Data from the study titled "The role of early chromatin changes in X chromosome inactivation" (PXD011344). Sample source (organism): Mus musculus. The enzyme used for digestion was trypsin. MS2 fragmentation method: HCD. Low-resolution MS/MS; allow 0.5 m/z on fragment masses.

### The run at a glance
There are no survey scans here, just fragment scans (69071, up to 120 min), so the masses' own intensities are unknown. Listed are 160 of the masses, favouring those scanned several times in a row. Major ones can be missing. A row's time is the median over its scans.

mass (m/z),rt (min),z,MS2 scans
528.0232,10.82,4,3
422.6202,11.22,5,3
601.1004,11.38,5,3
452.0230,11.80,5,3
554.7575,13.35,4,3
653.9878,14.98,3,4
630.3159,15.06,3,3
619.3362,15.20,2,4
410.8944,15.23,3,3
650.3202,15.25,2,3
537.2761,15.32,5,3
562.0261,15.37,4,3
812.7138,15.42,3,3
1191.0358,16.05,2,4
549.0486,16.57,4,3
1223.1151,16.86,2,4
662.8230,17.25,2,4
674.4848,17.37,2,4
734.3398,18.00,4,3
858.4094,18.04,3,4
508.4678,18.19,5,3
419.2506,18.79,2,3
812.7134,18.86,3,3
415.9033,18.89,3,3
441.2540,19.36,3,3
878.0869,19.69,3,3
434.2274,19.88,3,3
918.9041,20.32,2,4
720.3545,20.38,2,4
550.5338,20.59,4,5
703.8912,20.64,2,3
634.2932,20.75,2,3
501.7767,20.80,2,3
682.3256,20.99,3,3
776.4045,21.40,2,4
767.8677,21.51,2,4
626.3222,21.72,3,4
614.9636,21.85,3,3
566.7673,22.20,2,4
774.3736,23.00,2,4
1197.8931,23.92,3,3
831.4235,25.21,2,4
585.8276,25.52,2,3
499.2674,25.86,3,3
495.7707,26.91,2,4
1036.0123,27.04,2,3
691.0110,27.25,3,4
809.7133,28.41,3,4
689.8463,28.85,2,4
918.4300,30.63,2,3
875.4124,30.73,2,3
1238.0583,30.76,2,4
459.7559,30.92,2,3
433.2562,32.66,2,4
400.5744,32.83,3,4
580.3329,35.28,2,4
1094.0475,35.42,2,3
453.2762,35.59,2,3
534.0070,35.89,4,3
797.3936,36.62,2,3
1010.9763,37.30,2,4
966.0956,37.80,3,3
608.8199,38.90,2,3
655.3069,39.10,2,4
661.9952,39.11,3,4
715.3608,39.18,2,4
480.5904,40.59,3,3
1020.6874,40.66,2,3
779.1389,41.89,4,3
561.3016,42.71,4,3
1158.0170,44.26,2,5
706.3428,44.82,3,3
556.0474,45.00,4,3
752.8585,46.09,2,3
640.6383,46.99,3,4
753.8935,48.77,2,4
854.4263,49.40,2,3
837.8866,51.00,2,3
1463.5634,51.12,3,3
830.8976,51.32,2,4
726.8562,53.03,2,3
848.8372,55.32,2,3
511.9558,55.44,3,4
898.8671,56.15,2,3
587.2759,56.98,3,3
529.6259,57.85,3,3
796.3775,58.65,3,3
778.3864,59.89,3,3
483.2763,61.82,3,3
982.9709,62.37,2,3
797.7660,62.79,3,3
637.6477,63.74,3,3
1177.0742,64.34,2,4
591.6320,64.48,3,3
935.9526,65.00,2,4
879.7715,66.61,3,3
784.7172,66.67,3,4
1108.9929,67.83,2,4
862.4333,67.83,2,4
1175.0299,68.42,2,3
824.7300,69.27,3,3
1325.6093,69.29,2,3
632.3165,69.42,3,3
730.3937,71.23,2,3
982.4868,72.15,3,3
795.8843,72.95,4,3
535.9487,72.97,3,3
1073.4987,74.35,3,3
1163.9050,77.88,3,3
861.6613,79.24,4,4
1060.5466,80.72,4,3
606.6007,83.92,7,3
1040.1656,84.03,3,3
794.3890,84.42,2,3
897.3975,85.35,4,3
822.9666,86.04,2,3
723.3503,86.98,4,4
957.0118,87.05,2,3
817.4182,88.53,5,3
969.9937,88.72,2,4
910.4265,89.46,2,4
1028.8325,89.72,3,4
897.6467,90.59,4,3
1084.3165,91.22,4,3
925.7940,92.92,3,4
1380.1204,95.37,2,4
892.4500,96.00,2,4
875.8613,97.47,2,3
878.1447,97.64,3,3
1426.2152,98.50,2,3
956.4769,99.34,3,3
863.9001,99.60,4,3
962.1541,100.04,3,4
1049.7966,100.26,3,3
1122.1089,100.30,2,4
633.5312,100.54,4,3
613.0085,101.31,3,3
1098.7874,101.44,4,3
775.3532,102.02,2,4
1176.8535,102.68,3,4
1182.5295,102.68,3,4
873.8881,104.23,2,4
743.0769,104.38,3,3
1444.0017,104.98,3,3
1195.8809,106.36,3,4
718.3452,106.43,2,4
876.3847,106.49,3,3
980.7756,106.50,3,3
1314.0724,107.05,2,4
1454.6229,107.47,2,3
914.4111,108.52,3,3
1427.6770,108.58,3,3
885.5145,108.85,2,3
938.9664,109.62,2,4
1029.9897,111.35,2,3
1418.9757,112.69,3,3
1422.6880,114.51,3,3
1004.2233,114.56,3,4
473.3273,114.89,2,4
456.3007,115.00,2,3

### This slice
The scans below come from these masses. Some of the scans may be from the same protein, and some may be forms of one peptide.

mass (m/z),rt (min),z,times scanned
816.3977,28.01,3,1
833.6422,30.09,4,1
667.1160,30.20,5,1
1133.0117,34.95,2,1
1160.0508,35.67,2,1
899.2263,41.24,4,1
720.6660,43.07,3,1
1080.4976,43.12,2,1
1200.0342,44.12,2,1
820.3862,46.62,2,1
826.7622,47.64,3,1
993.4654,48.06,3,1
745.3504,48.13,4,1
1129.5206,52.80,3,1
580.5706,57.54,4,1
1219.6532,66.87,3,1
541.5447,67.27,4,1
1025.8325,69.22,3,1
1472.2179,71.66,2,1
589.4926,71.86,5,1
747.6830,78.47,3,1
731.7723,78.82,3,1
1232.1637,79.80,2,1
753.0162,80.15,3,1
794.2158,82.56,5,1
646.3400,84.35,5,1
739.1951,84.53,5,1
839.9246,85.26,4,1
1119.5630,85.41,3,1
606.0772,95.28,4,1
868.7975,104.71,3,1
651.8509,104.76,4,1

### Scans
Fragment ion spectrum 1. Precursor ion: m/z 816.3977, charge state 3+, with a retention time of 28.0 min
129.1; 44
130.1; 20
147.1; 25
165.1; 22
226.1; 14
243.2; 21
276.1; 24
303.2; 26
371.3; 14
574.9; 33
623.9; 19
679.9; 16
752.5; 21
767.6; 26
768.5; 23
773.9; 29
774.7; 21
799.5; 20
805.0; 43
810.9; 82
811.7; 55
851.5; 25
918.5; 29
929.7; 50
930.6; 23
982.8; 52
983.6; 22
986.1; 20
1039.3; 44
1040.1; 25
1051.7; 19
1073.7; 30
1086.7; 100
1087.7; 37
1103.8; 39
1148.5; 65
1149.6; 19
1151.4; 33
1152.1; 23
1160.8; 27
Identified fragments: [(147.1, "y1"), (303.2, "y3"), (623.9, "y11^2"), (982.8, "y18^2"), (1039.3, "y19^2"), (773.9, "y21^3"), (243.2, "b2"), (371.3, "b3"), (1086.7, "b10"), (1151.4, "b21^2"), (129.1, "y1-H2O"), (226.1, "b2-NH3"), (1087.7, "b10 13C")]
Likeliest peptide: KNKLEGDSDVDSELEDRVDGVK (confidence 0.90)

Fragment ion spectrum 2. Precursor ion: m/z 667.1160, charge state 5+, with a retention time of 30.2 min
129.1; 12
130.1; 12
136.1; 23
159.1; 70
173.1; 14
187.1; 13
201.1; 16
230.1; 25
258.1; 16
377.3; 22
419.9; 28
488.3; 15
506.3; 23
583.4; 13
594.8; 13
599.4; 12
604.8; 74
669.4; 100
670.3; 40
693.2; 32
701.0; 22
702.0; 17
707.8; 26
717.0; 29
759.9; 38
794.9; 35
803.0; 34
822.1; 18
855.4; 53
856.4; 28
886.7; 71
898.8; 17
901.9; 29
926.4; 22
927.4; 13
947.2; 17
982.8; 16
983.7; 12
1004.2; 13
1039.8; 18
Identified fragments: [(377.3, "y3"), (506.3, "y4"), (669.4, "y5"), (855.4, "y6"), (926.4, "y7"), (173.1, "b4^2"), (947.2, "b17^2"), (693.2, "b19^3"), (717.0, "b20^3"), (759.9, "b21^3"), (803.0, "b22^3"), (129.1, "y1-H2O"), (258.1, "y2-H2O"), (488.3, "y4-H2O"), (136.1, "immonium Y"), (670.3, "y5 13C"), (856.4, "y6 13C"), (927.4, "y7 13C")]
Likeliest peptide: TGEGHRREPADAKTEEQIAAEEAWYETEK (confidence 0.90)

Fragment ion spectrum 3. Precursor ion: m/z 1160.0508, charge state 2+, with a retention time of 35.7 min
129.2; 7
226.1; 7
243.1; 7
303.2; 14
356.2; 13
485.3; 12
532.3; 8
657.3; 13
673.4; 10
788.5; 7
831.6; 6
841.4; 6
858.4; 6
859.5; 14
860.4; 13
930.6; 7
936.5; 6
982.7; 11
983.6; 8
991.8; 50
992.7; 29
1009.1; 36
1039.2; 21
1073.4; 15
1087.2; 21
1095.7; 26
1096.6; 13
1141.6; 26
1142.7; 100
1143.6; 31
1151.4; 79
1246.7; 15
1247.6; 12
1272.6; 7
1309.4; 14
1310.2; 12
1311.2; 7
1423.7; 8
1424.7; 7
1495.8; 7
Compared with scan 1, this peptide measures about 128.08 Da lighter. Recurring here: scan 1's y3, y18^2 and y19^2. Shifted by that mass, divided by the ion's charge: scan 1's b3 to 243.1 (b2 here), b21^2 to 1087.2 (b20^2 here).
Identified fragments: [(303.2, "y3"), (673.4, "y6"), (788.5, "y7"), (1246.7, "y11"), (982.7, "y18^2"), (1039.2, "y19^2"), (243.1, "b2"), (356.2, "b3"), (485.3, "b4"), (657.3, "b6"), (859.5, "b8"), (1073.4, "b10"), (1009.1, "b18^2"), (1087.2, "b20^2"), (129.2, "y1-H2O"), (1141.6, "y10-H2O"), (226.1, "b2-NH3"), (841.4, "b8-H2O"), (1272.6, "b12-NH3"), (930.6, "a9"), (1142.7, "y10-NH3 or b11-H2O"), (1151.4, "p-H2O^2"), (1247.6, "y11 13C")]
Likeliest peptide: NKLEGDSDVDSELEDRVDGVK (confidence 0.99)

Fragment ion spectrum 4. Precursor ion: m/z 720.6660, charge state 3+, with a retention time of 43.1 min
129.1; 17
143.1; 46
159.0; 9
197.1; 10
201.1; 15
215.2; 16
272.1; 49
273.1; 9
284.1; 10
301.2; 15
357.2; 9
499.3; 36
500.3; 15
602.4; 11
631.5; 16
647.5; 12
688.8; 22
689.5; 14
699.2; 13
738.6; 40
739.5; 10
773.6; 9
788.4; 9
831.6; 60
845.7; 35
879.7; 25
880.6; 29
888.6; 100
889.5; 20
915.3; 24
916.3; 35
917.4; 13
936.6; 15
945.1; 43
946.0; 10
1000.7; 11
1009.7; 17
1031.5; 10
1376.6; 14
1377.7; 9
Identified fragments: [(602.4, "y4"), (788.4, "y6"), (845.7, "y7"), (916.3, "y8"), (1031.5, "y9"), (631.5, "y11^2"), (1376.6, "y12"), (688.8, "y12^2"), (738.6, "y13^2"), (831.6, "y15^2"), (888.6, "y16^2"), (945.1, "y17^2"), (1009.7, "y18^2"), (143.1, "b2"), (272.1, "b3"), (499.3, "b5"), (129.1, "y1-H2O"), (357.2, "a4"), (159.0, "immonium W"), (500.3, "b5 13C"), (917.4, "y8 13C"), (1377.7, "y12 13C")]
Likeliest peptide: AAEINGEVDDDDAGGEWRLK (confidence 0.99)

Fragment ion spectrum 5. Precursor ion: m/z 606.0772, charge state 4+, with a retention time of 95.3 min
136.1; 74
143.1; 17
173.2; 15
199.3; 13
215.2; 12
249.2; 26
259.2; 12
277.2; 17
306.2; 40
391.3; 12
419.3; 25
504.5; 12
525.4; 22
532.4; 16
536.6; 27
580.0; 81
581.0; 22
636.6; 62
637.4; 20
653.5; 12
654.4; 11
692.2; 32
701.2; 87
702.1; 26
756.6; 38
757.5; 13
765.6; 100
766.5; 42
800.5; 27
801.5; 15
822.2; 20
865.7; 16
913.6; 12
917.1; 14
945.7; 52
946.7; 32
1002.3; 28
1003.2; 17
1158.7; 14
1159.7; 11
Identified fragments: [(525.4, "y4"), (653.5, "y5"), (800.5, "y6"), (913.6, "y7"), (536.6, "y9^2"), (1158.7, "y10"), (580.0, "y10^2"), (636.6, "y11^2"), (701.2, "y12^2"), (765.6, "y13^2"), (822.2, "y14^2"), (865.7, "y15^2"), (917.1, "y16^2"), (945.7, "y17^2"), (1002.3, "y18^2"), (143.1, "b2"), (306.2, "b3"), (419.3, "b4"), (532.4, "b5"), (756.6, "y13-H2O^2"), (391.3, "a4"), (136.1, "immonium Y"), (801.5, "y6 13C"), (1159.7, "y10 13C")]
Likeliest peptide: AAYLLGCSLEELSSAIFKHQLK (confidence 0.99)

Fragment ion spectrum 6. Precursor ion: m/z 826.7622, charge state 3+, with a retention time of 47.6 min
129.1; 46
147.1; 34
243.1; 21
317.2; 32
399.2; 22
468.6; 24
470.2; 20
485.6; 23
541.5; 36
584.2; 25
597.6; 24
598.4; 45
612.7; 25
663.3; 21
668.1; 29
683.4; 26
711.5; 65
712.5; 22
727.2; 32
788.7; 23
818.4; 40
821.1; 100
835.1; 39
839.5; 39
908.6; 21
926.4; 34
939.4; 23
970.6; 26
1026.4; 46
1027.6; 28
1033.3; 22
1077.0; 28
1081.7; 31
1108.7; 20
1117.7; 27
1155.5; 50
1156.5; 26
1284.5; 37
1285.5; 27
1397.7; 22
Identified fragments: [(147.1, "y1"), (317.2, "y3"), (663.3, "y7"), (939.4, "y9"), (1026.4, "y10"), (1155.5, "y11"), (1284.5, "y12"), (1397.7, "y13"), (399.2, "b3"), (470.2, "b4"), (598.4, "b5"), (711.5, "b6"), (839.5, "b7"), (541.5, "b9^2"), (727.2, "b12^2"), (835.1, "b14^2"), (908.6, "b15^2"), (584.2, "y16-H2O^3"), (683.4, "a6"), (129.1, "a1 or y1-H2O"), (1081.7, "b9 or b19^2"), (712.5, "b6 13C"), (1027.6, "y10 13C"), (1156.5, "y11 13C"), (1285.5, "y12 13C")]
Likeliest peptide: REIAQLKNQLEESEFTCAAAVK (confidence 0.99)

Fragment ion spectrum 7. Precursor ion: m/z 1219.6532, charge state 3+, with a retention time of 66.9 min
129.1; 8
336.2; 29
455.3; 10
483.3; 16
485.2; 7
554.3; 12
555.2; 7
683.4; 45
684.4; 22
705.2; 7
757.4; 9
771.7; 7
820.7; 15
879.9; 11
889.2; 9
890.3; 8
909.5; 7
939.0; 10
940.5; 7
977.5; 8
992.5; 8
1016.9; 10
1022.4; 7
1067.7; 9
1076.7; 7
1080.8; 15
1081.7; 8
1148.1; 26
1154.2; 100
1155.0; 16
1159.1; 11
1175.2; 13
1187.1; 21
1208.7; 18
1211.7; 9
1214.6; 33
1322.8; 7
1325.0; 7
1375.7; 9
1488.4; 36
Identified fragments: [(757.4, "y13^2"), (1375.7, "y26^2"), (992.5, "y29^3"), (336.2, "b3"), (483.3, "b4"), (554.3, "b5"), (683.4, "b6"), (889.2, "b18^2"), (939.0, "b19^2"), (129.1, "y1-H2O"), (879.9, "b18-H2O^2"), (684.4, "b6 13C")]
Likeliest peptide: VVHFAEPGAGTKDLALGLVPGDRLVEINGQNVENK (confidence 0.60)

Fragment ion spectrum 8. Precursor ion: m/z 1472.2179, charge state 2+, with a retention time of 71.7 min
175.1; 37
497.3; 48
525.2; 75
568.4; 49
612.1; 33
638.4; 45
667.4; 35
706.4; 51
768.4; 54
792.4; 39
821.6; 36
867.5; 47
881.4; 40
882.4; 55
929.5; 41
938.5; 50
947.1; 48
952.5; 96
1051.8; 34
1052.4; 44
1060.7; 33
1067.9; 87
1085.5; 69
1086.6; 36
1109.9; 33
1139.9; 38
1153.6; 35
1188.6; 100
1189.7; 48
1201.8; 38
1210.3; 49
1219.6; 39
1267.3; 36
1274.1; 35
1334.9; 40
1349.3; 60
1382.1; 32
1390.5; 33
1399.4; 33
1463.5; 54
Identified fragments: [(525.2, "y4"), (638.4, "y5"), (881.4, "y7"), (952.5, "y8"), (1188.6, "y20^2"), (1274.1, "y22^2"), (568.4, "b5"), (792.4, "b7"), (929.5, "b8"), (947.1, "b16^2"), (1060.7, "b19^2"), (1153.6, "b20^2"), (1210.3, "b21^2"), (1267.3, "b22^2"), (1399.4, "b24^2"), (1463.5, "p-H2O^2")]
Likeliest peptide: HFLLGHSHGTNWVEYNVAGWLNYTK (confidence 0.99)

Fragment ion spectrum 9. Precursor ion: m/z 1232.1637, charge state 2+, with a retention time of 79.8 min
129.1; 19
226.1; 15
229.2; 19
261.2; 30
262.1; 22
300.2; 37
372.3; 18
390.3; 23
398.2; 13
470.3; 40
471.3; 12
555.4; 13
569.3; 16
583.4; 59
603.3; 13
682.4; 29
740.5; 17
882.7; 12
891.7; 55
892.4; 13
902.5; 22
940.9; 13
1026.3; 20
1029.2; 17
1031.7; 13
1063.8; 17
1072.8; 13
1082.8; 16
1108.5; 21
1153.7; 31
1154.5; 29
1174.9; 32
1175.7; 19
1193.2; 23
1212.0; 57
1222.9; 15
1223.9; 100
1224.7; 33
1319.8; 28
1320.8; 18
Identified fragments: [(261.2, "y2"), (390.3, "y3"), (603.3, "y5"), (902.5, "y8"), (891.7, "y16^2"), (940.9, "y17^2"), (1026.3, "y19^2"), (1082.8, "y20^2"), (1174.9, "y22^2"), (229.2, "b2"), (300.2, "b3"), (470.3, "b5"), (583.4, "b6"), (682.4, "b7"), (1319.8, "b13"), (129.1, "y1-H2O"), (882.7, "y16-H2O^2"), (555.4, "a6"), (1320.8, "b13 13C")]
Likeliest peptide: DLALGLVPGDRLVEINGQNVENK (confidence 0.99)

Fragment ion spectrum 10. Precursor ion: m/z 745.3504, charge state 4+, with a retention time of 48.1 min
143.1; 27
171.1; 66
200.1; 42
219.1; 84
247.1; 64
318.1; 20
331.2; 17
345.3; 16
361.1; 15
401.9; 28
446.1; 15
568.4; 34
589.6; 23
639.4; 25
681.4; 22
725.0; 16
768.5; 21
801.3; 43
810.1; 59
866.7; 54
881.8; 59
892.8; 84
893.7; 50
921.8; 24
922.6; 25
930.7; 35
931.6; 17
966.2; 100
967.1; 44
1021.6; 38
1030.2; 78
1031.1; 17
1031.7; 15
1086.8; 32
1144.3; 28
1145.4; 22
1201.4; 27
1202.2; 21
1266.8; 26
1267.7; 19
Identified fragments: [(1031.7, "y8"), (866.7, "y14^2"), (930.7, "y15^2"), (1086.8, "y18^2"), (725.0, "y18^3"), (1144.3, "y19^2"), (1201.4, "y20^2"), (247.1, "b2"), (318.1, "b3"), (446.1, "b4"), (219.1, "a2"), (681.4, "y11^2 or y17-H2O^3")]
Likeliest peptide: DMAQMNDLQAQIEESN(+0.98)KEKQELQEK (confidence 0.30) or DMAQMNDLQAQIEESNKEKQELQEK as its M+1 isotope (confidence 0.20) or DMAQMNDLQAQIEESNKEKQ(+0.98)ELQEK (confidence 0.15) or DMAQMN(+0.98)DLQAQIEESNKEKQELQEK (confidence 0.10)

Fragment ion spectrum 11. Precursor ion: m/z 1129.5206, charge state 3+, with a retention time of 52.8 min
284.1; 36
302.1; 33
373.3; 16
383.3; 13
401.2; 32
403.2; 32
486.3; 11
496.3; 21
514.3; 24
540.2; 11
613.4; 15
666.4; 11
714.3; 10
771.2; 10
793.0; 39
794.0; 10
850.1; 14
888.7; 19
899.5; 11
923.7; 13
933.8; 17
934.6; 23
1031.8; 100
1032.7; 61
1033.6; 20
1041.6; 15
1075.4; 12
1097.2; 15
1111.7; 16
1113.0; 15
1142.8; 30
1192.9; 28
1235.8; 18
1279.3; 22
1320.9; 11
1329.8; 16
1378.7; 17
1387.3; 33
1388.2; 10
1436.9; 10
Identified fragments: [(403.2, "y3"), (540.2, "y4"), (714.3, "y6"), (899.5, "y8"), (793.0, "y14^2"), (850.1, "y15^2"), (933.8, "y17^2"), (1041.6, "y19^2"), (1142.8, "y21^2"), (1235.8, "y23^2"), (1279.3, "y24^2"), (1329.8, "y25^2"), (1387.3, "y26^2"), (1436.9, "y27^2"), (302.1, "b3"), (401.2, "b4"), (514.3, "b5"), (613.4, "b6"), (284.1, "b3-H2O"), (383.3, "b4-H2O"), (496.3, "b5-H2O"), (373.3, "a4"), (486.3, "a5")]
Likeliest peptide: TSLVLVDTSSVSDTNPANPENESEGQSSHPMR as its M+1 isotope (confidence 0.85)

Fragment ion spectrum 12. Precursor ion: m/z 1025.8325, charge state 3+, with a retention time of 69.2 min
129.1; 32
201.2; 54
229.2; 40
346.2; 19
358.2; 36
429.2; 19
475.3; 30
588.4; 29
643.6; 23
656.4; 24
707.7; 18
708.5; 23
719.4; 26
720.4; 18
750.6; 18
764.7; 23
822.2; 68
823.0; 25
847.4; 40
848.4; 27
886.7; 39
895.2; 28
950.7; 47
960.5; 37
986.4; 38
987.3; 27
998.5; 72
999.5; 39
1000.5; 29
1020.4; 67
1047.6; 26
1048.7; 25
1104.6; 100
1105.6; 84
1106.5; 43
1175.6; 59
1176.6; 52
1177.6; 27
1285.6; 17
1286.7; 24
Identified fragments: [(346.2, "y3"), (475.3, "y4"), (719.4, "y6"), (847.4, "y7"), (960.5, "y8"), (1047.6, "y9"), (1104.6, "y10"), (1175.6, "y11"), (895.2, "y16^2"), (229.2, "b2"), (358.2, "b3"), (429.2, "b4"), (656.4, "b6"), (1285.6, "b11"), (643.6, "b11^2"), (764.7, "b13^2"), (822.2, "b14^2"), (886.7, "b15^2"), (950.7, "b16^2"), (986.4, "b17^2"), (129.1, "y1-H2O"), (1286.7, "y12-NH3"), (201.2, "a2"), (588.4, "y5 or y11^2"), (707.7, "b12^2 or y13-H2O^2"), (848.4, "y7 13C"), (1105.6, "y10 13C"), (1176.6, "y11 13C")]
Likeliest peptide: DLEAKVKDQEEELDEQAGSIQMLEQAK as its M+1 isotope (confidence 0.85)

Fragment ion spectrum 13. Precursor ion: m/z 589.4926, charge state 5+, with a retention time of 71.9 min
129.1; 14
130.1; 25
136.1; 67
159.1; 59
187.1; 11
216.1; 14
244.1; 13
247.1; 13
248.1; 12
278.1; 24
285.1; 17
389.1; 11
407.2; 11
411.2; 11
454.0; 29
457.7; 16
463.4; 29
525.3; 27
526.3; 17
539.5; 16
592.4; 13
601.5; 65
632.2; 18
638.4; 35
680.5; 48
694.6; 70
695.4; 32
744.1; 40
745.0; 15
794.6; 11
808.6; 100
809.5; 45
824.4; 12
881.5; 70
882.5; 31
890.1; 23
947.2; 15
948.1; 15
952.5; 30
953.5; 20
Same neutral mass as scan 8, in a different charge state and at about the same time. Recurring here: scan 8's b16^2, y4, y5, y7 and y8.
Identified fragments: [(248.1, "y2"), (411.2, "y3"), (525.3, "y4"), (638.4, "y5"), (824.4, "y6"), (881.5, "y7"), (952.5, "y8"), (285.1, "b2"), (601.5, "b11^2"), (694.6, "b12^2"), (463.4, "b12^3"), (744.1, "b13^2"), (808.6, "b14^2"), (539.5, "b14^3"), (890.1, "b15^2"), (947.2, "b16^2"), (129.1, "y1-H2O"), (130.1, "y1-NH3"), (136.1, "immonium Y"), (159.1, "immonium W"), (882.5, "y7 13C"), (953.5, "y8 13C")]
Likeliest peptide: HFLLGHSHGTNWVEYNVAGWLNYTK (confidence 0.99)

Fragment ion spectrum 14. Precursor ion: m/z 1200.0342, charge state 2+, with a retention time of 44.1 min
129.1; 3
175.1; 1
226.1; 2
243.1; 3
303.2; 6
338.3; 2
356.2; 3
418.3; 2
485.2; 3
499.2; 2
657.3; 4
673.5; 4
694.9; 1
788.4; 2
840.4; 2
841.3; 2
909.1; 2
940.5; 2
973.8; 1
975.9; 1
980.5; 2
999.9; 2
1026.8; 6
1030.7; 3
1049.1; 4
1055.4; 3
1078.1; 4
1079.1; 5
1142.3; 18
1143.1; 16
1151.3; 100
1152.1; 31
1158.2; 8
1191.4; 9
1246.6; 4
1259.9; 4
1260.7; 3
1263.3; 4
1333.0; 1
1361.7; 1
Relative to scan 3, the neutral mass is about 79.97 Da heavier. Shared peaks include scan 3's b2, b3, b4, b6, y3, y6, y7 and y11. Shifted by that mass, divided by the ion's charge: scan 3's y19^2 to 1079.1.
Identified fragments: [(303.2, "y3"), (418.3, "y4"), (673.5, "y6"), (788.4, "y7"), (1030.7, "y9"), (1246.6, "y11"), (1361.7, "y12"), (1079.1, "y19^2"), (243.1, "b2"), (356.2, "b3"), (485.2, "b4"), (657.3, "b6"), (129.1, "y1-H2O"), (226.1, "b2-NH3"), (841.3, "b8-H3PO4"), (940.5, "b9-H3PO4"), (1055.4, "b10-H3PO4"), (999.9, "b18-H3PO4^2"), (1078.1, "b20-H3PO4^2"), (1151.3, "p-H3PO4^2")]
Likeliest peptide: NKLEGDS(+79.97)DVDSELEDRVDGVK (confidence 0.95)

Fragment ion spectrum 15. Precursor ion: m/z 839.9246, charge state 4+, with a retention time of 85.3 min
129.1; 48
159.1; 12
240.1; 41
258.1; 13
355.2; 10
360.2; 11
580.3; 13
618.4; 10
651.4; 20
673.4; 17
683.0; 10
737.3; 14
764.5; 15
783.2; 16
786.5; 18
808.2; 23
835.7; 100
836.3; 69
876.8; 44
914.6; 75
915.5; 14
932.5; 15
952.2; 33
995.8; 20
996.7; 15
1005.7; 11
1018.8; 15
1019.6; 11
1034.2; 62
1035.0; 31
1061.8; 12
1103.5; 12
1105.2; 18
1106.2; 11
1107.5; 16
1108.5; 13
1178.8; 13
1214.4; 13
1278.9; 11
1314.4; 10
Identified fragments: [(580.3, "y5"), (651.4, "y6"), (764.5, "y7"), (1107.5, "y10"), (683.0, "y12^2"), (1105.2, "y19^2"), (737.3, "y19^3"), (1178.8, "y20^2"), (786.5, "y20^3"), (1214.4, "y21^2"), (1278.9, "y22^2"), (1314.4, "y23^2"), (914.6, "y24^3"), (952.2, "y25^3"), (995.8, "y26^3"), (1034.2, "y27^3"), (258.1, "b2"), (129.1, "y1-H2O"), (240.1, "b2-H2O"), (355.2, "b3-H2O"), (618.4, "b11^2 or y11^2"), (876.8, "y15^2 or y23^3"), (1061.8, "y18^2 or b18^2"), (835.7, "p-H2O^4"), (1108.5, "y10 13C")]
Likeliest peptide: EKDMLLAEAFSLKQQMEEKDLDIAGFTQK (confidence 0.99)

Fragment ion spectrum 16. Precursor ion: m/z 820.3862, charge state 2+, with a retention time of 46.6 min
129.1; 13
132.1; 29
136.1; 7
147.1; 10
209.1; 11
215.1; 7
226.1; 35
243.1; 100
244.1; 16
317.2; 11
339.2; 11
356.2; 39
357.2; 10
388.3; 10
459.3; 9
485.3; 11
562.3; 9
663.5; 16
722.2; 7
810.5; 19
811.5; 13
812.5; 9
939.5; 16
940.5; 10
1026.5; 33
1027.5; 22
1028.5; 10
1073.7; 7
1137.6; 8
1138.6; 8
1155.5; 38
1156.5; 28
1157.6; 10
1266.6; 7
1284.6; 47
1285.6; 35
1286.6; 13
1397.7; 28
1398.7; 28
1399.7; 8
Compared with scan 6, the neutral mass is about 838.51 Da lighter. The peaks in common include that scan's y1, y3, y7, y9, y10, y11, y12 and y13.
Identified fragments: [(147.1, "y1"), (317.2, "y3"), (388.3, "y4"), (459.3, "y5"), (562.3, "y6"), (663.5, "y7"), (810.5, "y8"), (939.5, "y9"), (1026.5, "y10"), (1155.5, "y11"), (1284.6, "y12"), (1397.7, "y13"), (243.1, "b2"), (356.2, "b3"), (485.3, "b4"), (129.1, "y1-H2O"), (1137.6, "y11-H2O"), (1266.6, "y12-H2O"), (226.1, "b2-NH3"), (339.2, "b3-NH3"), (215.1, "a2"), (357.2, "b3 13C"), (940.5, "y9 13C"), (1027.5, "y10 13C"), (1156.5, "y11 13C"), (1285.6, "y12 13C"), (1398.7, "y13 13C")]
Likeliest peptide: NQLEESEFTCAAAVK (confidence 0.99)

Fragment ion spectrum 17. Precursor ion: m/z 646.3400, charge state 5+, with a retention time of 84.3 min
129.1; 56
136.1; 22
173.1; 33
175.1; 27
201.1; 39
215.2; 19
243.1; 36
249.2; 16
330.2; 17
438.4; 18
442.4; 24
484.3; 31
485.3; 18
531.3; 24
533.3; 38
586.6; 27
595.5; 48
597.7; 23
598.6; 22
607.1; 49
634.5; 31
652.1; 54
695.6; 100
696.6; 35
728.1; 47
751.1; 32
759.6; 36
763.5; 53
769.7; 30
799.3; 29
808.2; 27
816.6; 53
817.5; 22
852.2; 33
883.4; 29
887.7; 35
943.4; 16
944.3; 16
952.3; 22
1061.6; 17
Identified fragments: [(175.1, "y1"), (634.5, "y5"), (438.4, "y7^2"), (1061.6, "y9"), (531.3, "y9^2"), (595.5, "y10^2"), (652.1, "y11^2"), (695.6, "y12^2"), (759.6, "y13^2"), (816.6, "y14^2"), (852.2, "y15^2"), (887.7, "y16^2"), (952.3, "y17^2"), (883.4, "b7"), (442.4, "b7^2"), (607.1, "b10^2"), (728.1, "b12^2"), (763.5, "b13^2"), (799.3, "b14^2"), (533.3, "b14^3"), (249.2, "b2-NH3")]
Likeliest peptide: KHELEMDLESLEAANQSLQADLKLAFKR (confidence 0.99)

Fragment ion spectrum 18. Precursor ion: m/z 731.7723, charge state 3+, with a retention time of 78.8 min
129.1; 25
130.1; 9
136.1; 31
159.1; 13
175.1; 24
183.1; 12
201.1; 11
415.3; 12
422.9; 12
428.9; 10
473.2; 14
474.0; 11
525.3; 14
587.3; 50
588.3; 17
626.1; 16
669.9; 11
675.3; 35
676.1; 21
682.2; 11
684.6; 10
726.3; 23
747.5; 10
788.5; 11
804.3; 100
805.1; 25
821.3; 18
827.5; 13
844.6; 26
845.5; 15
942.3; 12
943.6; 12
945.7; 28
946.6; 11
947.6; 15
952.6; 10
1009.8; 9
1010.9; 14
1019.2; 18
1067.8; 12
Identified fragments: [(175.1, "y1"), (844.6, "y8"), (422.9, "y8^2"), (943.6, "y9"), (669.9, "y13^2"), (804.3, "y15^2"), (945.7, "y18^2"), (1019.2, "y19^2"), (201.1, "b3^2"), (587.3, "b5"), (428.9, "b7^2"), (626.1, "b11^2"), (675.3, "b12^2"), (821.3, "b15^2"), (827.5, "y8-NH3"), (952.6, "b8-NH3"), (129.1, "a1"), (747.5, "y7 or y14^2"), (588.3, "b5 13C"), (845.5, "y8 13C")]
Likeliest peptide: RFPADLRLPALVPPPPPALR (confidence 0.99)

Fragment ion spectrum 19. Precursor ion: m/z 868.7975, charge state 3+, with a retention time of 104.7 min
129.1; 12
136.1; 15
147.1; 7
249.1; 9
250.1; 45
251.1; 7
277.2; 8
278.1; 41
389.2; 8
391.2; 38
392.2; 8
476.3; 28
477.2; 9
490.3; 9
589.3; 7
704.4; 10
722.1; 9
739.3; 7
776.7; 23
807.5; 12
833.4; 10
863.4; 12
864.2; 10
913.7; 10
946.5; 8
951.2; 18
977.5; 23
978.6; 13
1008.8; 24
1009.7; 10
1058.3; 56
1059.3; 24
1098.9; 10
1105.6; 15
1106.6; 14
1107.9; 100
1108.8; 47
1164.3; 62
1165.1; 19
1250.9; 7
Identified fragments: [(147.1, "y1"), (389.2, "y3"), (946.5, "y8"), (1008.8, "y17^2"), (1058.3, "y18^2"), (1107.9, "y19^2"), (1164.3, "y20^2"), (776.7, "y20^3"), (278.1, "b2"), (391.2, "b3"), (490.3, "b4"), (589.3, "b5"), (129.1, "y1-H2O"), (250.1, "a2"), (704.4, "y6 or b6"), (833.4, "y7 or b7"), (951.2, "y16^2 or b16^2"), (136.1, "immonium Y"), (392.2, "b3 13C")]
Likeliest peptide: NYIVVDEKRAVEELLESLDLEK (confidence 0.99)

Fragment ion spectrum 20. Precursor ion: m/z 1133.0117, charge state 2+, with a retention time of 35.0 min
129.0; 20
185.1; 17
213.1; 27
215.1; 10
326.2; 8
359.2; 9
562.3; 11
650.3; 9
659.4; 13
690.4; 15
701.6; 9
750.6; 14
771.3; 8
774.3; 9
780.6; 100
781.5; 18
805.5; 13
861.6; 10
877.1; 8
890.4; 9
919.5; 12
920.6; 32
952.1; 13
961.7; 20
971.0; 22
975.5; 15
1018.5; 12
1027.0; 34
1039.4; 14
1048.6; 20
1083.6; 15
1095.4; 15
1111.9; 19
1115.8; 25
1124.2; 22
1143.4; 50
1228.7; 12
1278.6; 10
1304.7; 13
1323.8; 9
Identified fragments: [(562.3, "y4"), (690.4, "y5"), (805.5, "y6"), (920.6, "y7"), (1048.6, "y9"), (1278.6, "y11"), (1027.0, "y18^2"), (1083.6, "y19^2"), (213.1, "b2"), (326.2, "b3"), (359.2, "y3-NH3"), (185.1, "a2"), (1124.2, "p-H2O^2")]
Likeliest peptide: VLLTSENDDDDGADDKWQTK (confidence 0.99)

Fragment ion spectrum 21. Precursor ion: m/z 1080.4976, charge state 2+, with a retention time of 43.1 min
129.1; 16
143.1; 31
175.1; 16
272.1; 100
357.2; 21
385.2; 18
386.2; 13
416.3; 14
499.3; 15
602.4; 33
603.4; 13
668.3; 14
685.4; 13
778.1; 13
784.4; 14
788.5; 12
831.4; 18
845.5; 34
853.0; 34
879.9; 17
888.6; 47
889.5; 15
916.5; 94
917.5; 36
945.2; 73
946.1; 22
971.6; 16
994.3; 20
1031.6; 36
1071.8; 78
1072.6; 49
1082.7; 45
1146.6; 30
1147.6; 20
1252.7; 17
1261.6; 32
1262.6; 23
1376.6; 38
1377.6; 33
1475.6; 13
The same neutral mass as scan 4, at another charge and at about the same time. Shared peaks include that scan's y6, y7, y8, y9, y12, y15^2, y16^2 and y17^2.
Identified fragments: [(416.3, "y3"), (602.4, "y4"), (788.5, "y6"), (845.5, "y7"), (916.5, "y8"), (1031.6, "y9"), (1146.6, "y10"), (1261.6, "y11"), (1376.6, "y12"), (1475.6, "y13"), (831.4, "y15^2"), (888.6, "y16^2"), (945.2, "y17^2"), (143.1, "b2"), (272.1, "b3"), (385.2, "b4"), (499.3, "b5"), (685.4, "b7"), (784.4, "b8"), (129.1, "y1-H2O"), (668.3, "b7-NH3"), (357.2, "a4"), (1071.8, "p-H2O^2"), (603.4, "y4 13C"), (917.5, "y8 13C"), (1147.6, "y10 13C"), (1262.6, "y11 13C"), (1377.6, "y12 13C")]
Likeliest peptide: AAEINGEVDDDDAGGEWRLK (confidence 0.99)

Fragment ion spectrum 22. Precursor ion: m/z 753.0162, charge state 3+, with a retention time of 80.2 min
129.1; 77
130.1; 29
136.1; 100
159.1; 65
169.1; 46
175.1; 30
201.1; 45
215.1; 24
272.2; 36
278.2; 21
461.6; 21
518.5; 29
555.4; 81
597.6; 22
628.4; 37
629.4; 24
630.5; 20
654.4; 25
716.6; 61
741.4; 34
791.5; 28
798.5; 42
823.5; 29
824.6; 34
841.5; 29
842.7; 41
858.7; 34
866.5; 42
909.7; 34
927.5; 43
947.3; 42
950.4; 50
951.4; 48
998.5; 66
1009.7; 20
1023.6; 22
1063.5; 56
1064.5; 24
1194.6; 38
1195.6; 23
Identified fragments: [(175.1, "y1"), (272.2, "y2"), (201.1, "y3^2"), (555.4, "y5"), (278.2, "y5^2"), (741.4, "y6"), (798.5, "y7"), (927.5, "y8"), (998.5, "y9"), (1194.6, "y11"), (597.6, "y11^2"), (654.4, "y12^2"), (950.4, "b7"), (1063.5, "b8"), (159.1, "immonium W"), (1064.5, "b8 13C"), (1195.6, "y11 13C")]
Likeliest peptide: M(+15.99)HFVHC(+31.99)FLPVAEGWPGEPR (confidence 0.75)

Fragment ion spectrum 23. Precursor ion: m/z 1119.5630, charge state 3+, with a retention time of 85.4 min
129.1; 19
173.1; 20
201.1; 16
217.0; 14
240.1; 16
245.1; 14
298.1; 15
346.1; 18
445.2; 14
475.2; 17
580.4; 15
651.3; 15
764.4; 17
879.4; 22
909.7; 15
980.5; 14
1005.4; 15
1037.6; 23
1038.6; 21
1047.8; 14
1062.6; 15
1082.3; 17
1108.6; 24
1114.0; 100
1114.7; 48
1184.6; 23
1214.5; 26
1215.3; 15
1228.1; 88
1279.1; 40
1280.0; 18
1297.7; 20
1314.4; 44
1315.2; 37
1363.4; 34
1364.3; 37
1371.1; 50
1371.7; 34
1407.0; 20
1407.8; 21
The same neutral mass as scan 15, in a different charge state and at about the same time. Recurring here: that scan's y5, y6, y7, y21^2, y22^2 and y23^2.
Identified fragments: [(580.4, "y5"), (651.3, "y6"), (764.4, "y7"), (879.4, "y8"), (1005.4, "y17^2"), (1214.5, "y21^2"), (1279.1, "y22^2"), (1314.4, "y23^2"), (1371.1, "y24^2"), (129.1, "y1-H2O"), (240.1, "b2-H2O")]
Likeliest peptide: EKDMLLAEAFSLKQQMEEKDLDIAGFTQK (confidence 0.90)

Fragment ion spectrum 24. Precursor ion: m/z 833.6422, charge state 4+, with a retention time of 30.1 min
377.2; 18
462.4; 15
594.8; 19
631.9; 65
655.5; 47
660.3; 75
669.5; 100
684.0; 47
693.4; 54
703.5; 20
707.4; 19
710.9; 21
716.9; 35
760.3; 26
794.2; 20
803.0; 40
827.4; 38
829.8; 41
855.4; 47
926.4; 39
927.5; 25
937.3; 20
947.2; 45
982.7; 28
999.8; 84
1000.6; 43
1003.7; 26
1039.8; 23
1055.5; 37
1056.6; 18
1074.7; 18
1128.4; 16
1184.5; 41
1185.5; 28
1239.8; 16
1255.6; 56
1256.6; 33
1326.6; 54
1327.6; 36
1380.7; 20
The same neutral mass as scan 2, at another charge and at about the same time. The peaks in common include scan 2's b17^2, b19^3, b20^3, b22^3, y3, y6 and y7.
Identified fragments: [(377.2, "y3"), (855.4, "y6"), (926.4, "y7"), (1055.5, "y8"), (1184.5, "y9"), (1255.6, "y10"), (1326.6, "y11"), (462.4, "b8^2"), (703.5, "b13^2"), (947.2, "b17^2"), (631.9, "b17^3"), (1003.7, "b18^2"), (693.4, "b19^3"), (1074.7, "b20^2"), (716.9, "b20^3"), (803.0, "b22^3"), (594.8, "b11-H2O^2"), (669.5, "b18^3 or y5"), (927.5, "y7 13C"), (1056.6, "y8 13C"), (1185.5, "y9 13C"), (1256.6, "y10 13C"), (1327.6, "y11 13C")]
Likeliest peptide: TGEGHRREPADAKTEEQIAAEEAWYETEK (confidence 0.90)

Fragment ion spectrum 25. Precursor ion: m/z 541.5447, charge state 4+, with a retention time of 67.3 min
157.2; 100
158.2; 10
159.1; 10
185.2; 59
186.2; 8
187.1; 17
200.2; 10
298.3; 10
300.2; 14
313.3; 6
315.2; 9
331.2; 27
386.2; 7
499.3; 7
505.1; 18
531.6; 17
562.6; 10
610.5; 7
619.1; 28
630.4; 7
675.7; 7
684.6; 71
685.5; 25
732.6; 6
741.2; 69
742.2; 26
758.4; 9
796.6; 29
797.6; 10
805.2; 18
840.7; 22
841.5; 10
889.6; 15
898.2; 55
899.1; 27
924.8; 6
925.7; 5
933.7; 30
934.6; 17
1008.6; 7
Identified fragments: [(331.2, "y3"), (630.4, "y6"), (758.4, "y7"), (1008.6, "y9"), (505.1, "y9^2"), (562.6, "y10^2"), (619.1, "y11^2"), (684.6, "y12^2"), (741.2, "y13^2"), (805.2, "y14^2"), (840.7, "y15^2"), (898.2, "y16^2"), (933.7, "y17^2"), (185.2, "b2"), (298.3, "b3"), (796.6, "b8"), (313.3, "y3-H2O"), (499.3, "y5-NH3"), (157.2, "a2"), (797.6, "b8 13C")]
Likeliest peptide: ALLADAQIMLDHLKNNAPSK (confidence 0.99)

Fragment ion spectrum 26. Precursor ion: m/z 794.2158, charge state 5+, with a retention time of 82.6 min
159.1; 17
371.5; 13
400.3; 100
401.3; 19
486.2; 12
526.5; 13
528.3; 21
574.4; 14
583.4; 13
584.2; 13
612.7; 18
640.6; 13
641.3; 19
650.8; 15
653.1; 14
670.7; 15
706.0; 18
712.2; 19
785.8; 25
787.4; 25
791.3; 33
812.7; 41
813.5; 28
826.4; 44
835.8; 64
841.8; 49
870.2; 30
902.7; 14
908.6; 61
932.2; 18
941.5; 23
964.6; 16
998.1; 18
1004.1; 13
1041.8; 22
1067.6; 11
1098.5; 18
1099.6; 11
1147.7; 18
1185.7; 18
Identified fragments: [(400.3, "y4"), (528.3, "y5"), (641.3, "y6"), (826.4, "y8"), (1098.5, "y11"), (1185.7, "y12"), (526.5, "b10^2"), (583.4, "b11^2"), (932.2, "b17^2"), (650.8, "b18^3"), (1067.6, "b20^2"), (712.2, "b20^3"), (812.7, "b22^3"), (841.8, "b23^3"), (1147.7, "b11-H2O"), (159.1, "immonium W"), (401.3, "y4 13C"), (1099.6, "y11 13C")]
Likeliest peptide: RADRGSVPIVNLKDEVLSPSWDSLFSGSQGQLQPGAR (confidence 0.90)

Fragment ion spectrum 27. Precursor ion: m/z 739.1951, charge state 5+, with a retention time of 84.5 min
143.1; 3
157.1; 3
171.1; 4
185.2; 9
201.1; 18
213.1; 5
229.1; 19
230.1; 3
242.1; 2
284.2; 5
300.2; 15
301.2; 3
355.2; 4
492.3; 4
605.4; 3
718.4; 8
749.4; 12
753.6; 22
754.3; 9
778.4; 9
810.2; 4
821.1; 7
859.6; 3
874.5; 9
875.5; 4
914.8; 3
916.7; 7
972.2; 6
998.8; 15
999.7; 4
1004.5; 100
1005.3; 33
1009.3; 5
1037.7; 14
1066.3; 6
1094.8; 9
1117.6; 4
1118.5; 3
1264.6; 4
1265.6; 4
Identified fragments: [(1004.5, "y8"), (859.6, "y14^2"), (916.7, "y15^2"), (1009.3, "y17^2"), (1066.3, "y18^2"), (914.8, "y23^3"), (229.1, "b2"), (300.2, "b3"), (1037.7, "b20^2"), (157.1, "y1-H2O"), (201.1, "a2")]
Likeliest peptide: DLALGLVPGDRLVEINGQNVENKSRDEIVEMIR (confidence 0.90)

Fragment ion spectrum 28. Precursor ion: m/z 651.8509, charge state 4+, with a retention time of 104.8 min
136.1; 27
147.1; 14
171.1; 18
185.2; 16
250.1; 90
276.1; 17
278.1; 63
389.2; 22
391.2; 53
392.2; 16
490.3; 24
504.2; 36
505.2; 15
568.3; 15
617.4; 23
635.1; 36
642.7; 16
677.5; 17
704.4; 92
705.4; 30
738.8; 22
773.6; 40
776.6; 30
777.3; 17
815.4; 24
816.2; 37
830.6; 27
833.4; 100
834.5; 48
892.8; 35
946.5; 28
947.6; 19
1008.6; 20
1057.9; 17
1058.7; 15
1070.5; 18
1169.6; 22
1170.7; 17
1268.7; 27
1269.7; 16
The same neutral mass as scan 19, in a different charge state and at about the same time. The peaks in common include scan 19's b3, b4, y1, y3, y8, y17^2, y18^2 and y20^3.
Identified fragments: [(147.1, "y1"), (276.1, "y2"), (389.2, "y3"), (504.2, "y4"), (617.4, "y5"), (946.5, "y8"), (1008.6, "y17^2"), (1057.9, "y18^2"), (738.8, "y19^3"), (776.6, "y20^3"), (278.1, "b2"), (391.2, "b3"), (490.3, "b4"), (773.6, "b13^2"), (777.3, "b20^3"), (250.1, "a2"), (704.4, "y6 or b6"), (815.4, "b7-H2O or y7-H2O"), (833.4, "y7 or b7"), (136.1, "immonium Y"), (392.2, "b3 13C"), (505.2, "y4 13C"), (947.6, "y8 13C")]
Likeliest peptide: NYIVVDEKRAVEELLESLDLEK (confidence 0.99)

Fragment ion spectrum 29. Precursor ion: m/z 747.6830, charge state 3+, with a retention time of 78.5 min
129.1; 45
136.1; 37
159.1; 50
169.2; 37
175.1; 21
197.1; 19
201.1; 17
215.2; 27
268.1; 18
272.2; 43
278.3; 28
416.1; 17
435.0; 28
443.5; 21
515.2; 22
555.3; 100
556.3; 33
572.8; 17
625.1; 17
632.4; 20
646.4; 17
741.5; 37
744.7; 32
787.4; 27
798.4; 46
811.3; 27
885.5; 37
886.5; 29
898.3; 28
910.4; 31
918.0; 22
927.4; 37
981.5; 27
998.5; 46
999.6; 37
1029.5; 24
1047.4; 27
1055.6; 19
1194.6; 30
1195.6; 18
Identified fragments: [(175.1, "y1"), (272.2, "y2"), (201.1, "y3^2"), (555.3, "y5"), (278.3, "y5^2"), (741.5, "y6"), (798.4, "y7"), (927.4, "y8"), (998.5, "y9"), (1194.6, "y11"), (1055.6, "y18^2"), (416.1, "b3"), (515.2, "b4"), (787.4, "b6"), (1047.4, "b8"), (572.8, "b9^2"), (910.4, "y8-NH3"), (981.5, "y9-NH3"), (1029.5, "b8-H2O"), (159.1, "immonium W"), (556.3, "y5 13C"), (999.6, "y9 13C"), (1195.6, "y11 13C")]
Likeliest peptide: MHFVHC(+31.99)FLPVAEGWPGEPR (confidence 0.85)

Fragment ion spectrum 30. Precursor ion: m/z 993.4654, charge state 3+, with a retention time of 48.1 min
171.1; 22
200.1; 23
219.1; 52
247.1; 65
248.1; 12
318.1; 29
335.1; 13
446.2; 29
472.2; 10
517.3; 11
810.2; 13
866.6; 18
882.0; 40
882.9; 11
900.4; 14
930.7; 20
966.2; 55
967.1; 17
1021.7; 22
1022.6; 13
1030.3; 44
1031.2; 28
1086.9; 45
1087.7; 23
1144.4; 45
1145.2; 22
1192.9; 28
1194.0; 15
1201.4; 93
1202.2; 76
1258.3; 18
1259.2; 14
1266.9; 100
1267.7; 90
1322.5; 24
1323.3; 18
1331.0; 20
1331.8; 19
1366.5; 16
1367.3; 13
Identified fragments: [(517.3, "y4"), (866.6, "y14^2"), (930.7, "y15^2"), (966.2, "y16^2"), (1086.9, "y18^2"), (1144.4, "y19^2"), (1201.4, "y20^2"), (1266.9, "y21^2"), (1331.0, "y22^2"), (1366.5, "y23^2"), (247.1, "b2"), (318.1, "b3"), (446.2, "b4"), (1021.7, "y17-H2O^2"), (1258.3, "y21-H2O^2"), (219.1, "a2"), (810.2, "y13^2 or b14^2")]
Likeliest peptide: DMAQMNDLQ(+0.98)AQIEESNKEKQELQEK (confidence 0.25) or DMAQMNDLQAQ(+0.98)IEESNKEKQELQEK (confidence 0.25) or DMAQMNDLQAQIEESN(+0.98)KEKQELQEK (confidence 0.20) or DMAQMNDLQAQIEESNKEKQ(+0.98)ELQEK (confidence 0.10)
Same sequence; the site is what is uncertain.

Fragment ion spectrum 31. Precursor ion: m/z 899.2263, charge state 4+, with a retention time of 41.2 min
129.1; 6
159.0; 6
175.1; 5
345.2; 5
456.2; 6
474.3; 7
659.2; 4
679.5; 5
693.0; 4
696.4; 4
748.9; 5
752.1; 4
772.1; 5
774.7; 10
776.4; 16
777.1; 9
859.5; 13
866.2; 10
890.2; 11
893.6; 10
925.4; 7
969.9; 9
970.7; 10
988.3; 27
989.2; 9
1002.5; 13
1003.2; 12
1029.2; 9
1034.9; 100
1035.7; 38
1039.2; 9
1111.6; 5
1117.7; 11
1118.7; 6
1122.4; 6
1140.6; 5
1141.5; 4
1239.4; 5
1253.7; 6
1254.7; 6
Identified fragments: [(696.4, "y6"), (859.5, "y7"), (1253.7, "y11"), (969.9, "y26^3"), (1002.5, "y27^3"), (1034.9, "y28^3"), (893.6, "b17^2"), (1254.7, "b24^2"), (679.5, "y6-NH3"), (866.2, "y23-H2O^3"), (474.3, "b5-H2O"), (1117.7, "b11-H2O"), (1118.7, "b11-H2O 13C")]
Likeliest peptide: SSSTEPPPPVRQEPAPKPNNKTPAILYTYSGLR as its M+1 isotope (confidence 0.90)

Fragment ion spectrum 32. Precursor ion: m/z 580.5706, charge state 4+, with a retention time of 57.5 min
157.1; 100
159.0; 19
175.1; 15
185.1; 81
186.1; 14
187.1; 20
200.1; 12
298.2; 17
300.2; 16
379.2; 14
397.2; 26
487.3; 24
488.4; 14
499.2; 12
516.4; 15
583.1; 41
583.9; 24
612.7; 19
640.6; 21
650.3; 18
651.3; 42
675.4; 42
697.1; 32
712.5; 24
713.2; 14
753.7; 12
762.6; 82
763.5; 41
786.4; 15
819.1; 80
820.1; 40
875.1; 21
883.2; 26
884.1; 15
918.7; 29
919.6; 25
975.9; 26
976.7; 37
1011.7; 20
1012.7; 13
Compared with scan 25, this peptide measures about 156.10 Da heavier. Shared peaks include scan 25's b2 and b3. Shifted by that mass, divided by the ion's charge: scan 25's y3 to 487.3 (y4 here), y6 to 786.4 (y7 here), y9^2 to 583.1 (y10^2 here), y10^2 to 640.6 (y11^2 here), y11^2 to 697.1 (y12^2 here).
Identified fragments: [(175.1, "y1"), (487.3, "y4"), (786.4, "y7"), (583.1, "y10^2"), (640.6, "y11^2"), (697.1, "y12^2"), (762.6, "y13^2"), (819.1, "y14^2"), (883.2, "y15^2"), (918.7, "y16^2"), (612.7, "y16^3"), (975.9, "y17^2"), (651.3, "y17^3"), (1011.7, "y18^2"), (712.5, "y19^3"), (185.1, "b2"), (298.2, "b3"), (157.1, "a2 or y1-H2O")]
Likeliest peptide: ALLADAQIMLDHLKNNAPSKR (confidence 0.99)

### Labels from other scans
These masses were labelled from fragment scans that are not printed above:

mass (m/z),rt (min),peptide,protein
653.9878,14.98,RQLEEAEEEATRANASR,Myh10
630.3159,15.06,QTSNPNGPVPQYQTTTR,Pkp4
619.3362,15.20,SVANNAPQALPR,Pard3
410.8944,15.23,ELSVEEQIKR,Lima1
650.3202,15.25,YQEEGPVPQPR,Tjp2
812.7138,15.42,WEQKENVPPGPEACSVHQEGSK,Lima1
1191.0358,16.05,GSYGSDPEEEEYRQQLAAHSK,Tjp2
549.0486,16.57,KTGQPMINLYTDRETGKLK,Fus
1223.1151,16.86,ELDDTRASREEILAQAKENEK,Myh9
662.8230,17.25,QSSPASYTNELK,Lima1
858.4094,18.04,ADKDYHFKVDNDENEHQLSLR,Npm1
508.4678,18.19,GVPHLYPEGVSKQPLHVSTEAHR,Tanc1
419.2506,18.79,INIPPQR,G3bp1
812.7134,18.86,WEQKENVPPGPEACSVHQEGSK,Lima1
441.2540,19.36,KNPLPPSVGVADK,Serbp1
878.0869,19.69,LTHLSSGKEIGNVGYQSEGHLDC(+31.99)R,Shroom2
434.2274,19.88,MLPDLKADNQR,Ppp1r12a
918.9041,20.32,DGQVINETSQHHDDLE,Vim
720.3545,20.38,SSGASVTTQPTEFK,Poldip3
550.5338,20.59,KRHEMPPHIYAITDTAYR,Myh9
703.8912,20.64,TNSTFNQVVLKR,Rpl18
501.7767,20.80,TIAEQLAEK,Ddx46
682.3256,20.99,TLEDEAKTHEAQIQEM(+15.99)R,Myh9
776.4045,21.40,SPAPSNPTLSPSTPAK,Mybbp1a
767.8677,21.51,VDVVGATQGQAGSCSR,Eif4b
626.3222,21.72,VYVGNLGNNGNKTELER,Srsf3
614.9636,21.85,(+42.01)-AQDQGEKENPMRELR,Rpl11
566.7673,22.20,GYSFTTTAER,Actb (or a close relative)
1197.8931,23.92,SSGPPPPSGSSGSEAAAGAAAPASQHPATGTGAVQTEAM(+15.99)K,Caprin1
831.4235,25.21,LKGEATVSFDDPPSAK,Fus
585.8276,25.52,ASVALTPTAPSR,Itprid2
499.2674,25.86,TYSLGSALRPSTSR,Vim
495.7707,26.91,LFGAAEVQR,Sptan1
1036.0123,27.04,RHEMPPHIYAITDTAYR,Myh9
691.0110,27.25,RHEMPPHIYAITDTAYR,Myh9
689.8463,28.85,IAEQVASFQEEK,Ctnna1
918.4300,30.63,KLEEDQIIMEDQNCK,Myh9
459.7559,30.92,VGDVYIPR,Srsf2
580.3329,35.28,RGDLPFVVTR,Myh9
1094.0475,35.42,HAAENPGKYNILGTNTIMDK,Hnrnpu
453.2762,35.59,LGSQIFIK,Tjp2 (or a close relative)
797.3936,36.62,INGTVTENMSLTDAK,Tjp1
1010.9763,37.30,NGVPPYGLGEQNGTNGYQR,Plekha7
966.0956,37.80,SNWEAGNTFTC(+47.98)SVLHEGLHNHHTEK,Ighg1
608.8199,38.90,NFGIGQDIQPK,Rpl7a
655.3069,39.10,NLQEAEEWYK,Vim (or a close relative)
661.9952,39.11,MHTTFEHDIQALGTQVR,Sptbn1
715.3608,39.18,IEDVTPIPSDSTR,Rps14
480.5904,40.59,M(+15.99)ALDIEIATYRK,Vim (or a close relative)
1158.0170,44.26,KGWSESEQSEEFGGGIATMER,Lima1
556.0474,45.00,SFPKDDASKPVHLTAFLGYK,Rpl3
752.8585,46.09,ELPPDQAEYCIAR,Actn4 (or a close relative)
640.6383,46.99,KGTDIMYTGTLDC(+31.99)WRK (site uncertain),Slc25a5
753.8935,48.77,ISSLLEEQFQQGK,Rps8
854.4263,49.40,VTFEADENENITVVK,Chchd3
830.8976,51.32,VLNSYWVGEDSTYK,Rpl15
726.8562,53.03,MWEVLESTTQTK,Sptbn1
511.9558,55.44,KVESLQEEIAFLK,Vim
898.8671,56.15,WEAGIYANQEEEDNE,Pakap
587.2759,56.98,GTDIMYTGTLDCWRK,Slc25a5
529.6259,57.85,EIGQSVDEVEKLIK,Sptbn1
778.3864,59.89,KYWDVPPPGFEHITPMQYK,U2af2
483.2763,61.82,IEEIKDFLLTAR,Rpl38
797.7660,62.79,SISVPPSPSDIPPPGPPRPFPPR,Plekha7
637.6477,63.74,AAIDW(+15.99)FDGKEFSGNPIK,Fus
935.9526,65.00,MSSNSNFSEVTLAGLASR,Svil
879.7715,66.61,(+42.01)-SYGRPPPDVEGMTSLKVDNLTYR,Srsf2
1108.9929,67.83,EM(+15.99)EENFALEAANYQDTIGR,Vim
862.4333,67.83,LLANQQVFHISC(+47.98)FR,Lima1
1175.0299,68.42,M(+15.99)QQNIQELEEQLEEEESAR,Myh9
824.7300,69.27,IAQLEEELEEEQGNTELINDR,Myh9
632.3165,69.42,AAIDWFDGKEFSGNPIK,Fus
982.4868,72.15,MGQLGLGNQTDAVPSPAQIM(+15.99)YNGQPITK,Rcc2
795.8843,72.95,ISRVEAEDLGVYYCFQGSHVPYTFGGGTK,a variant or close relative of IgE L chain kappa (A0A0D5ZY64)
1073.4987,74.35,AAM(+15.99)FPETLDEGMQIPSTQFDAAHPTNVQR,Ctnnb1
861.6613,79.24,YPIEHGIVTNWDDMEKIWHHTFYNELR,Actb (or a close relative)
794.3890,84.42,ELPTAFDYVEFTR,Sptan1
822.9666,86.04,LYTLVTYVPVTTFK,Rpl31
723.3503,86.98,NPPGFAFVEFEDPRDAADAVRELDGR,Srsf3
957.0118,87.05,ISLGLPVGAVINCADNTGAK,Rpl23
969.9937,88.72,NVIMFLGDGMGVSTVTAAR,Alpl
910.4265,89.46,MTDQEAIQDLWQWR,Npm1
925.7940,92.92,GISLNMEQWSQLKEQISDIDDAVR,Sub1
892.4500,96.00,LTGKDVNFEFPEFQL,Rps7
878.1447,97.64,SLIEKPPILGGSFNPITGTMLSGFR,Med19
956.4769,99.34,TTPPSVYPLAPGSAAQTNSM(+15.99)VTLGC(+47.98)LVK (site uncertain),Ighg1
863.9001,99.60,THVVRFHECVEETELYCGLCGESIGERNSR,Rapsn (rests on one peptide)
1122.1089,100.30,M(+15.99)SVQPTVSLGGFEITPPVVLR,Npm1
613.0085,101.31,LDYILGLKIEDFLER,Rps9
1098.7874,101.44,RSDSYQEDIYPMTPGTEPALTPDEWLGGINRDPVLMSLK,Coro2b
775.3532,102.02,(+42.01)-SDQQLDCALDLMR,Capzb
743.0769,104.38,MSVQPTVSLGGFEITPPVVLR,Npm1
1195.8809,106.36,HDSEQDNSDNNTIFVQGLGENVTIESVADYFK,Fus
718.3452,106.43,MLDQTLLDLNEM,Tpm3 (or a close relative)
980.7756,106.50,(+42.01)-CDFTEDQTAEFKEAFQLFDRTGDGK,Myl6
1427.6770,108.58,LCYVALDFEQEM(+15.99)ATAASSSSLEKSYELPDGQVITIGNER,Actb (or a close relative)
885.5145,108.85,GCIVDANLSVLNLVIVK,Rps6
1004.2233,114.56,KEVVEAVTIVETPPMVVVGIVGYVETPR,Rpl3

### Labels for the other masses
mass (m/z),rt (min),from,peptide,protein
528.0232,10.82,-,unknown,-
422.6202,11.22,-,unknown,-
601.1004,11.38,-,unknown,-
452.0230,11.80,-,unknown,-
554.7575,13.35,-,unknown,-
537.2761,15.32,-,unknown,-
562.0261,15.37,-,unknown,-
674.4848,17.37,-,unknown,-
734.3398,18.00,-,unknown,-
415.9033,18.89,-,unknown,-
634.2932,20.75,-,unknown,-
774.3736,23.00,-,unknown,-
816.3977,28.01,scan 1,KNKLEGDSDVDSELEDRVDGVK,Myo18a
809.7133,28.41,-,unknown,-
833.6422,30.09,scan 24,TGEGHRREPADAKTEEQIAAEEAWYETEK,Myo18a
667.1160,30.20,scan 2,TGEGHRREPADAKTEEQIAAEEAWYETEK,Myo18a
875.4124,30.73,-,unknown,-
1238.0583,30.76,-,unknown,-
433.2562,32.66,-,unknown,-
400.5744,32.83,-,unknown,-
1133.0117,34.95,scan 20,VLLTSENDDDDGADDKWQTK,Sgo2a
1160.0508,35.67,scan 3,NKLEGDSDVDSELEDRVDGVK,Myo18a
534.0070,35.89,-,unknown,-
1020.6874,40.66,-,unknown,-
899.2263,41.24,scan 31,SSSTEPPPPVRQEPAPKPNNKTPAILYTYSGLR as its M+1 isotope,Cpsf7
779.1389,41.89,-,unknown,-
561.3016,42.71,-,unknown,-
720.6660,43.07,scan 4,AAEINGEVDDDDAGGEWRLK,Myo18a
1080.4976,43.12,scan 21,AAEINGEVDDDDAGGEWRLK,Myo18a
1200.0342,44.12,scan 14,NKLEGDS(+79.97)DVDSELEDRVDGVK,Myo18a
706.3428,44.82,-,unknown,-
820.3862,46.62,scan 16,NQLEESEFTCAAAVK,Myo18a
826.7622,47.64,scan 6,REIAQLKNQLEESEFTCAAAVK,Myo18a
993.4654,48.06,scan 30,DMAQMNDLQ(+0.98)AQIEESNKEKQELQEK (only a guess),"Myo18a, if the peptide is right"
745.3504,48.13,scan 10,DMAQMNDLQAQIEESN(+0.98)KEKQELQEK (only a guess),"Myo18a, if the peptide is right"
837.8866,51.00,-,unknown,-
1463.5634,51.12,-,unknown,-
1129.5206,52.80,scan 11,TSLVLVDTSSVSDTNPANPENESEGQSSHPMR as its M+1 isotope,Sgo2a
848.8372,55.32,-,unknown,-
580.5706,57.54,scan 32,ALLADAQIMLDHLKNNAPSKR,Myo18a
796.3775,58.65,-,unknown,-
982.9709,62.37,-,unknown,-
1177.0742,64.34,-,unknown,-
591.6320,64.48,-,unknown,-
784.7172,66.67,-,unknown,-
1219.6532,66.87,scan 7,VVHFAEPGAGTKDLALGLVPGDRLVEINGQNVENK (uncertain),"Myo18a, if the peptide is right"
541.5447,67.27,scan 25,ALLADAQIMLDHLKNNAPSK,Myo18a
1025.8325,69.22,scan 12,DLEAKVKDQEEELDEQAGSIQMLEQAK as its M+1 isotope,Myo18a
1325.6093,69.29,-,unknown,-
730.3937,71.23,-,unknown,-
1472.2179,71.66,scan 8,HFLLGHSHGTNWVEYNVAGWLNYTK,Myo18a
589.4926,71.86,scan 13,HFLLGHSHGTNWVEYNVAGWLNYTK,Myo18a
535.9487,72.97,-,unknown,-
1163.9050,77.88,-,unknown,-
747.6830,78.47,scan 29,MHFVHC(+31.99)FLPVAEGWPGEPR,Myo18a
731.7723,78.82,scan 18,RFPADLRLPALVPPPPPALR,Myo18a
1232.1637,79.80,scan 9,DLALGLVPGDRLVEINGQNVENK,Myo18a
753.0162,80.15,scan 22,M(+15.99)HFVHC(+31.99)FLPVAEGWPGEPR (uncertain),"Myo18a, if the peptide is right"
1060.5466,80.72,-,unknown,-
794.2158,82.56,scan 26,RADRGSVPIVNLKDEVLSPSWDSLFSGSQGQLQPGAR,Col18a1
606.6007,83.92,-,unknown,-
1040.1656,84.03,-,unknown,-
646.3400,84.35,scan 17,KHELEMDLESLEAANQSLQADLKLAFKR,Myo18a
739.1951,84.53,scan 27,DLALGLVPGDRLVEINGQNVENKSRDEIVEMIR,Myo18a
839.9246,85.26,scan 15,EKDMLLAEAFSLKQQMEEKDLDIAGFTQK,Myo18a
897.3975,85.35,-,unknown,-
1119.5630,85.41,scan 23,EKDMLLAEAFSLKQQMEEKDLDIAGFTQK,Myo18a
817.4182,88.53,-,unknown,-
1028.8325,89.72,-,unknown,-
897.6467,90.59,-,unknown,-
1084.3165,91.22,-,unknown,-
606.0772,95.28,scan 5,AAYLLGCSLEELSSAIFKHQLK,Myo18a
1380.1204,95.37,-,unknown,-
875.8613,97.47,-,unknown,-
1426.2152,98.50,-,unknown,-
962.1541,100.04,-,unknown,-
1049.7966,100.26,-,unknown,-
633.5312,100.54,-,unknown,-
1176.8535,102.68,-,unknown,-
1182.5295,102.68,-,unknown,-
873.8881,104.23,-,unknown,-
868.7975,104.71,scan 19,NYIVVDEKRAVEELLESLDLEK,Myo18a
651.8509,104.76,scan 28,NYIVVDEKRAVEELLESLDLEK,Myo18a
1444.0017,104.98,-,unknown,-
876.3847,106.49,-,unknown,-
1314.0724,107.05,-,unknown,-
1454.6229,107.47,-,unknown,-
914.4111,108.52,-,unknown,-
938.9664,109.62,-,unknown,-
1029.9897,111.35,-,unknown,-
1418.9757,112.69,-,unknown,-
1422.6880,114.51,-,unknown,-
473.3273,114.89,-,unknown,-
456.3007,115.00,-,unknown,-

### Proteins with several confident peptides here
- Scans 1, 2, 3, 4, 5, 6, 8, 9, 12, 13, 14, 15, 16, 17, 18, 19, 21, 23, 24, 25, 27, 28, 29 and 32: 18 peptides of Unconventional myosin-XVIIIa (Myo18a, Q9JMH9). These scans cover residues 200-219, 265-297, 323-351, 698-719, 922-946, 1037-1055, 1135-1156, 1351-1370, 1483-1511, 1542-1568, 1659-1700, 1897-1924 and 1959-1980 of its 2050 residues. Scans 7, 10, 22 and 30 may belong here too.
- Scans 11 and 20: 2 peptides of Shugoshin 2A (Sgo2a, Q7TSY8). These scans cover residues 156-175 and 1112-1143 of its 1164 residues.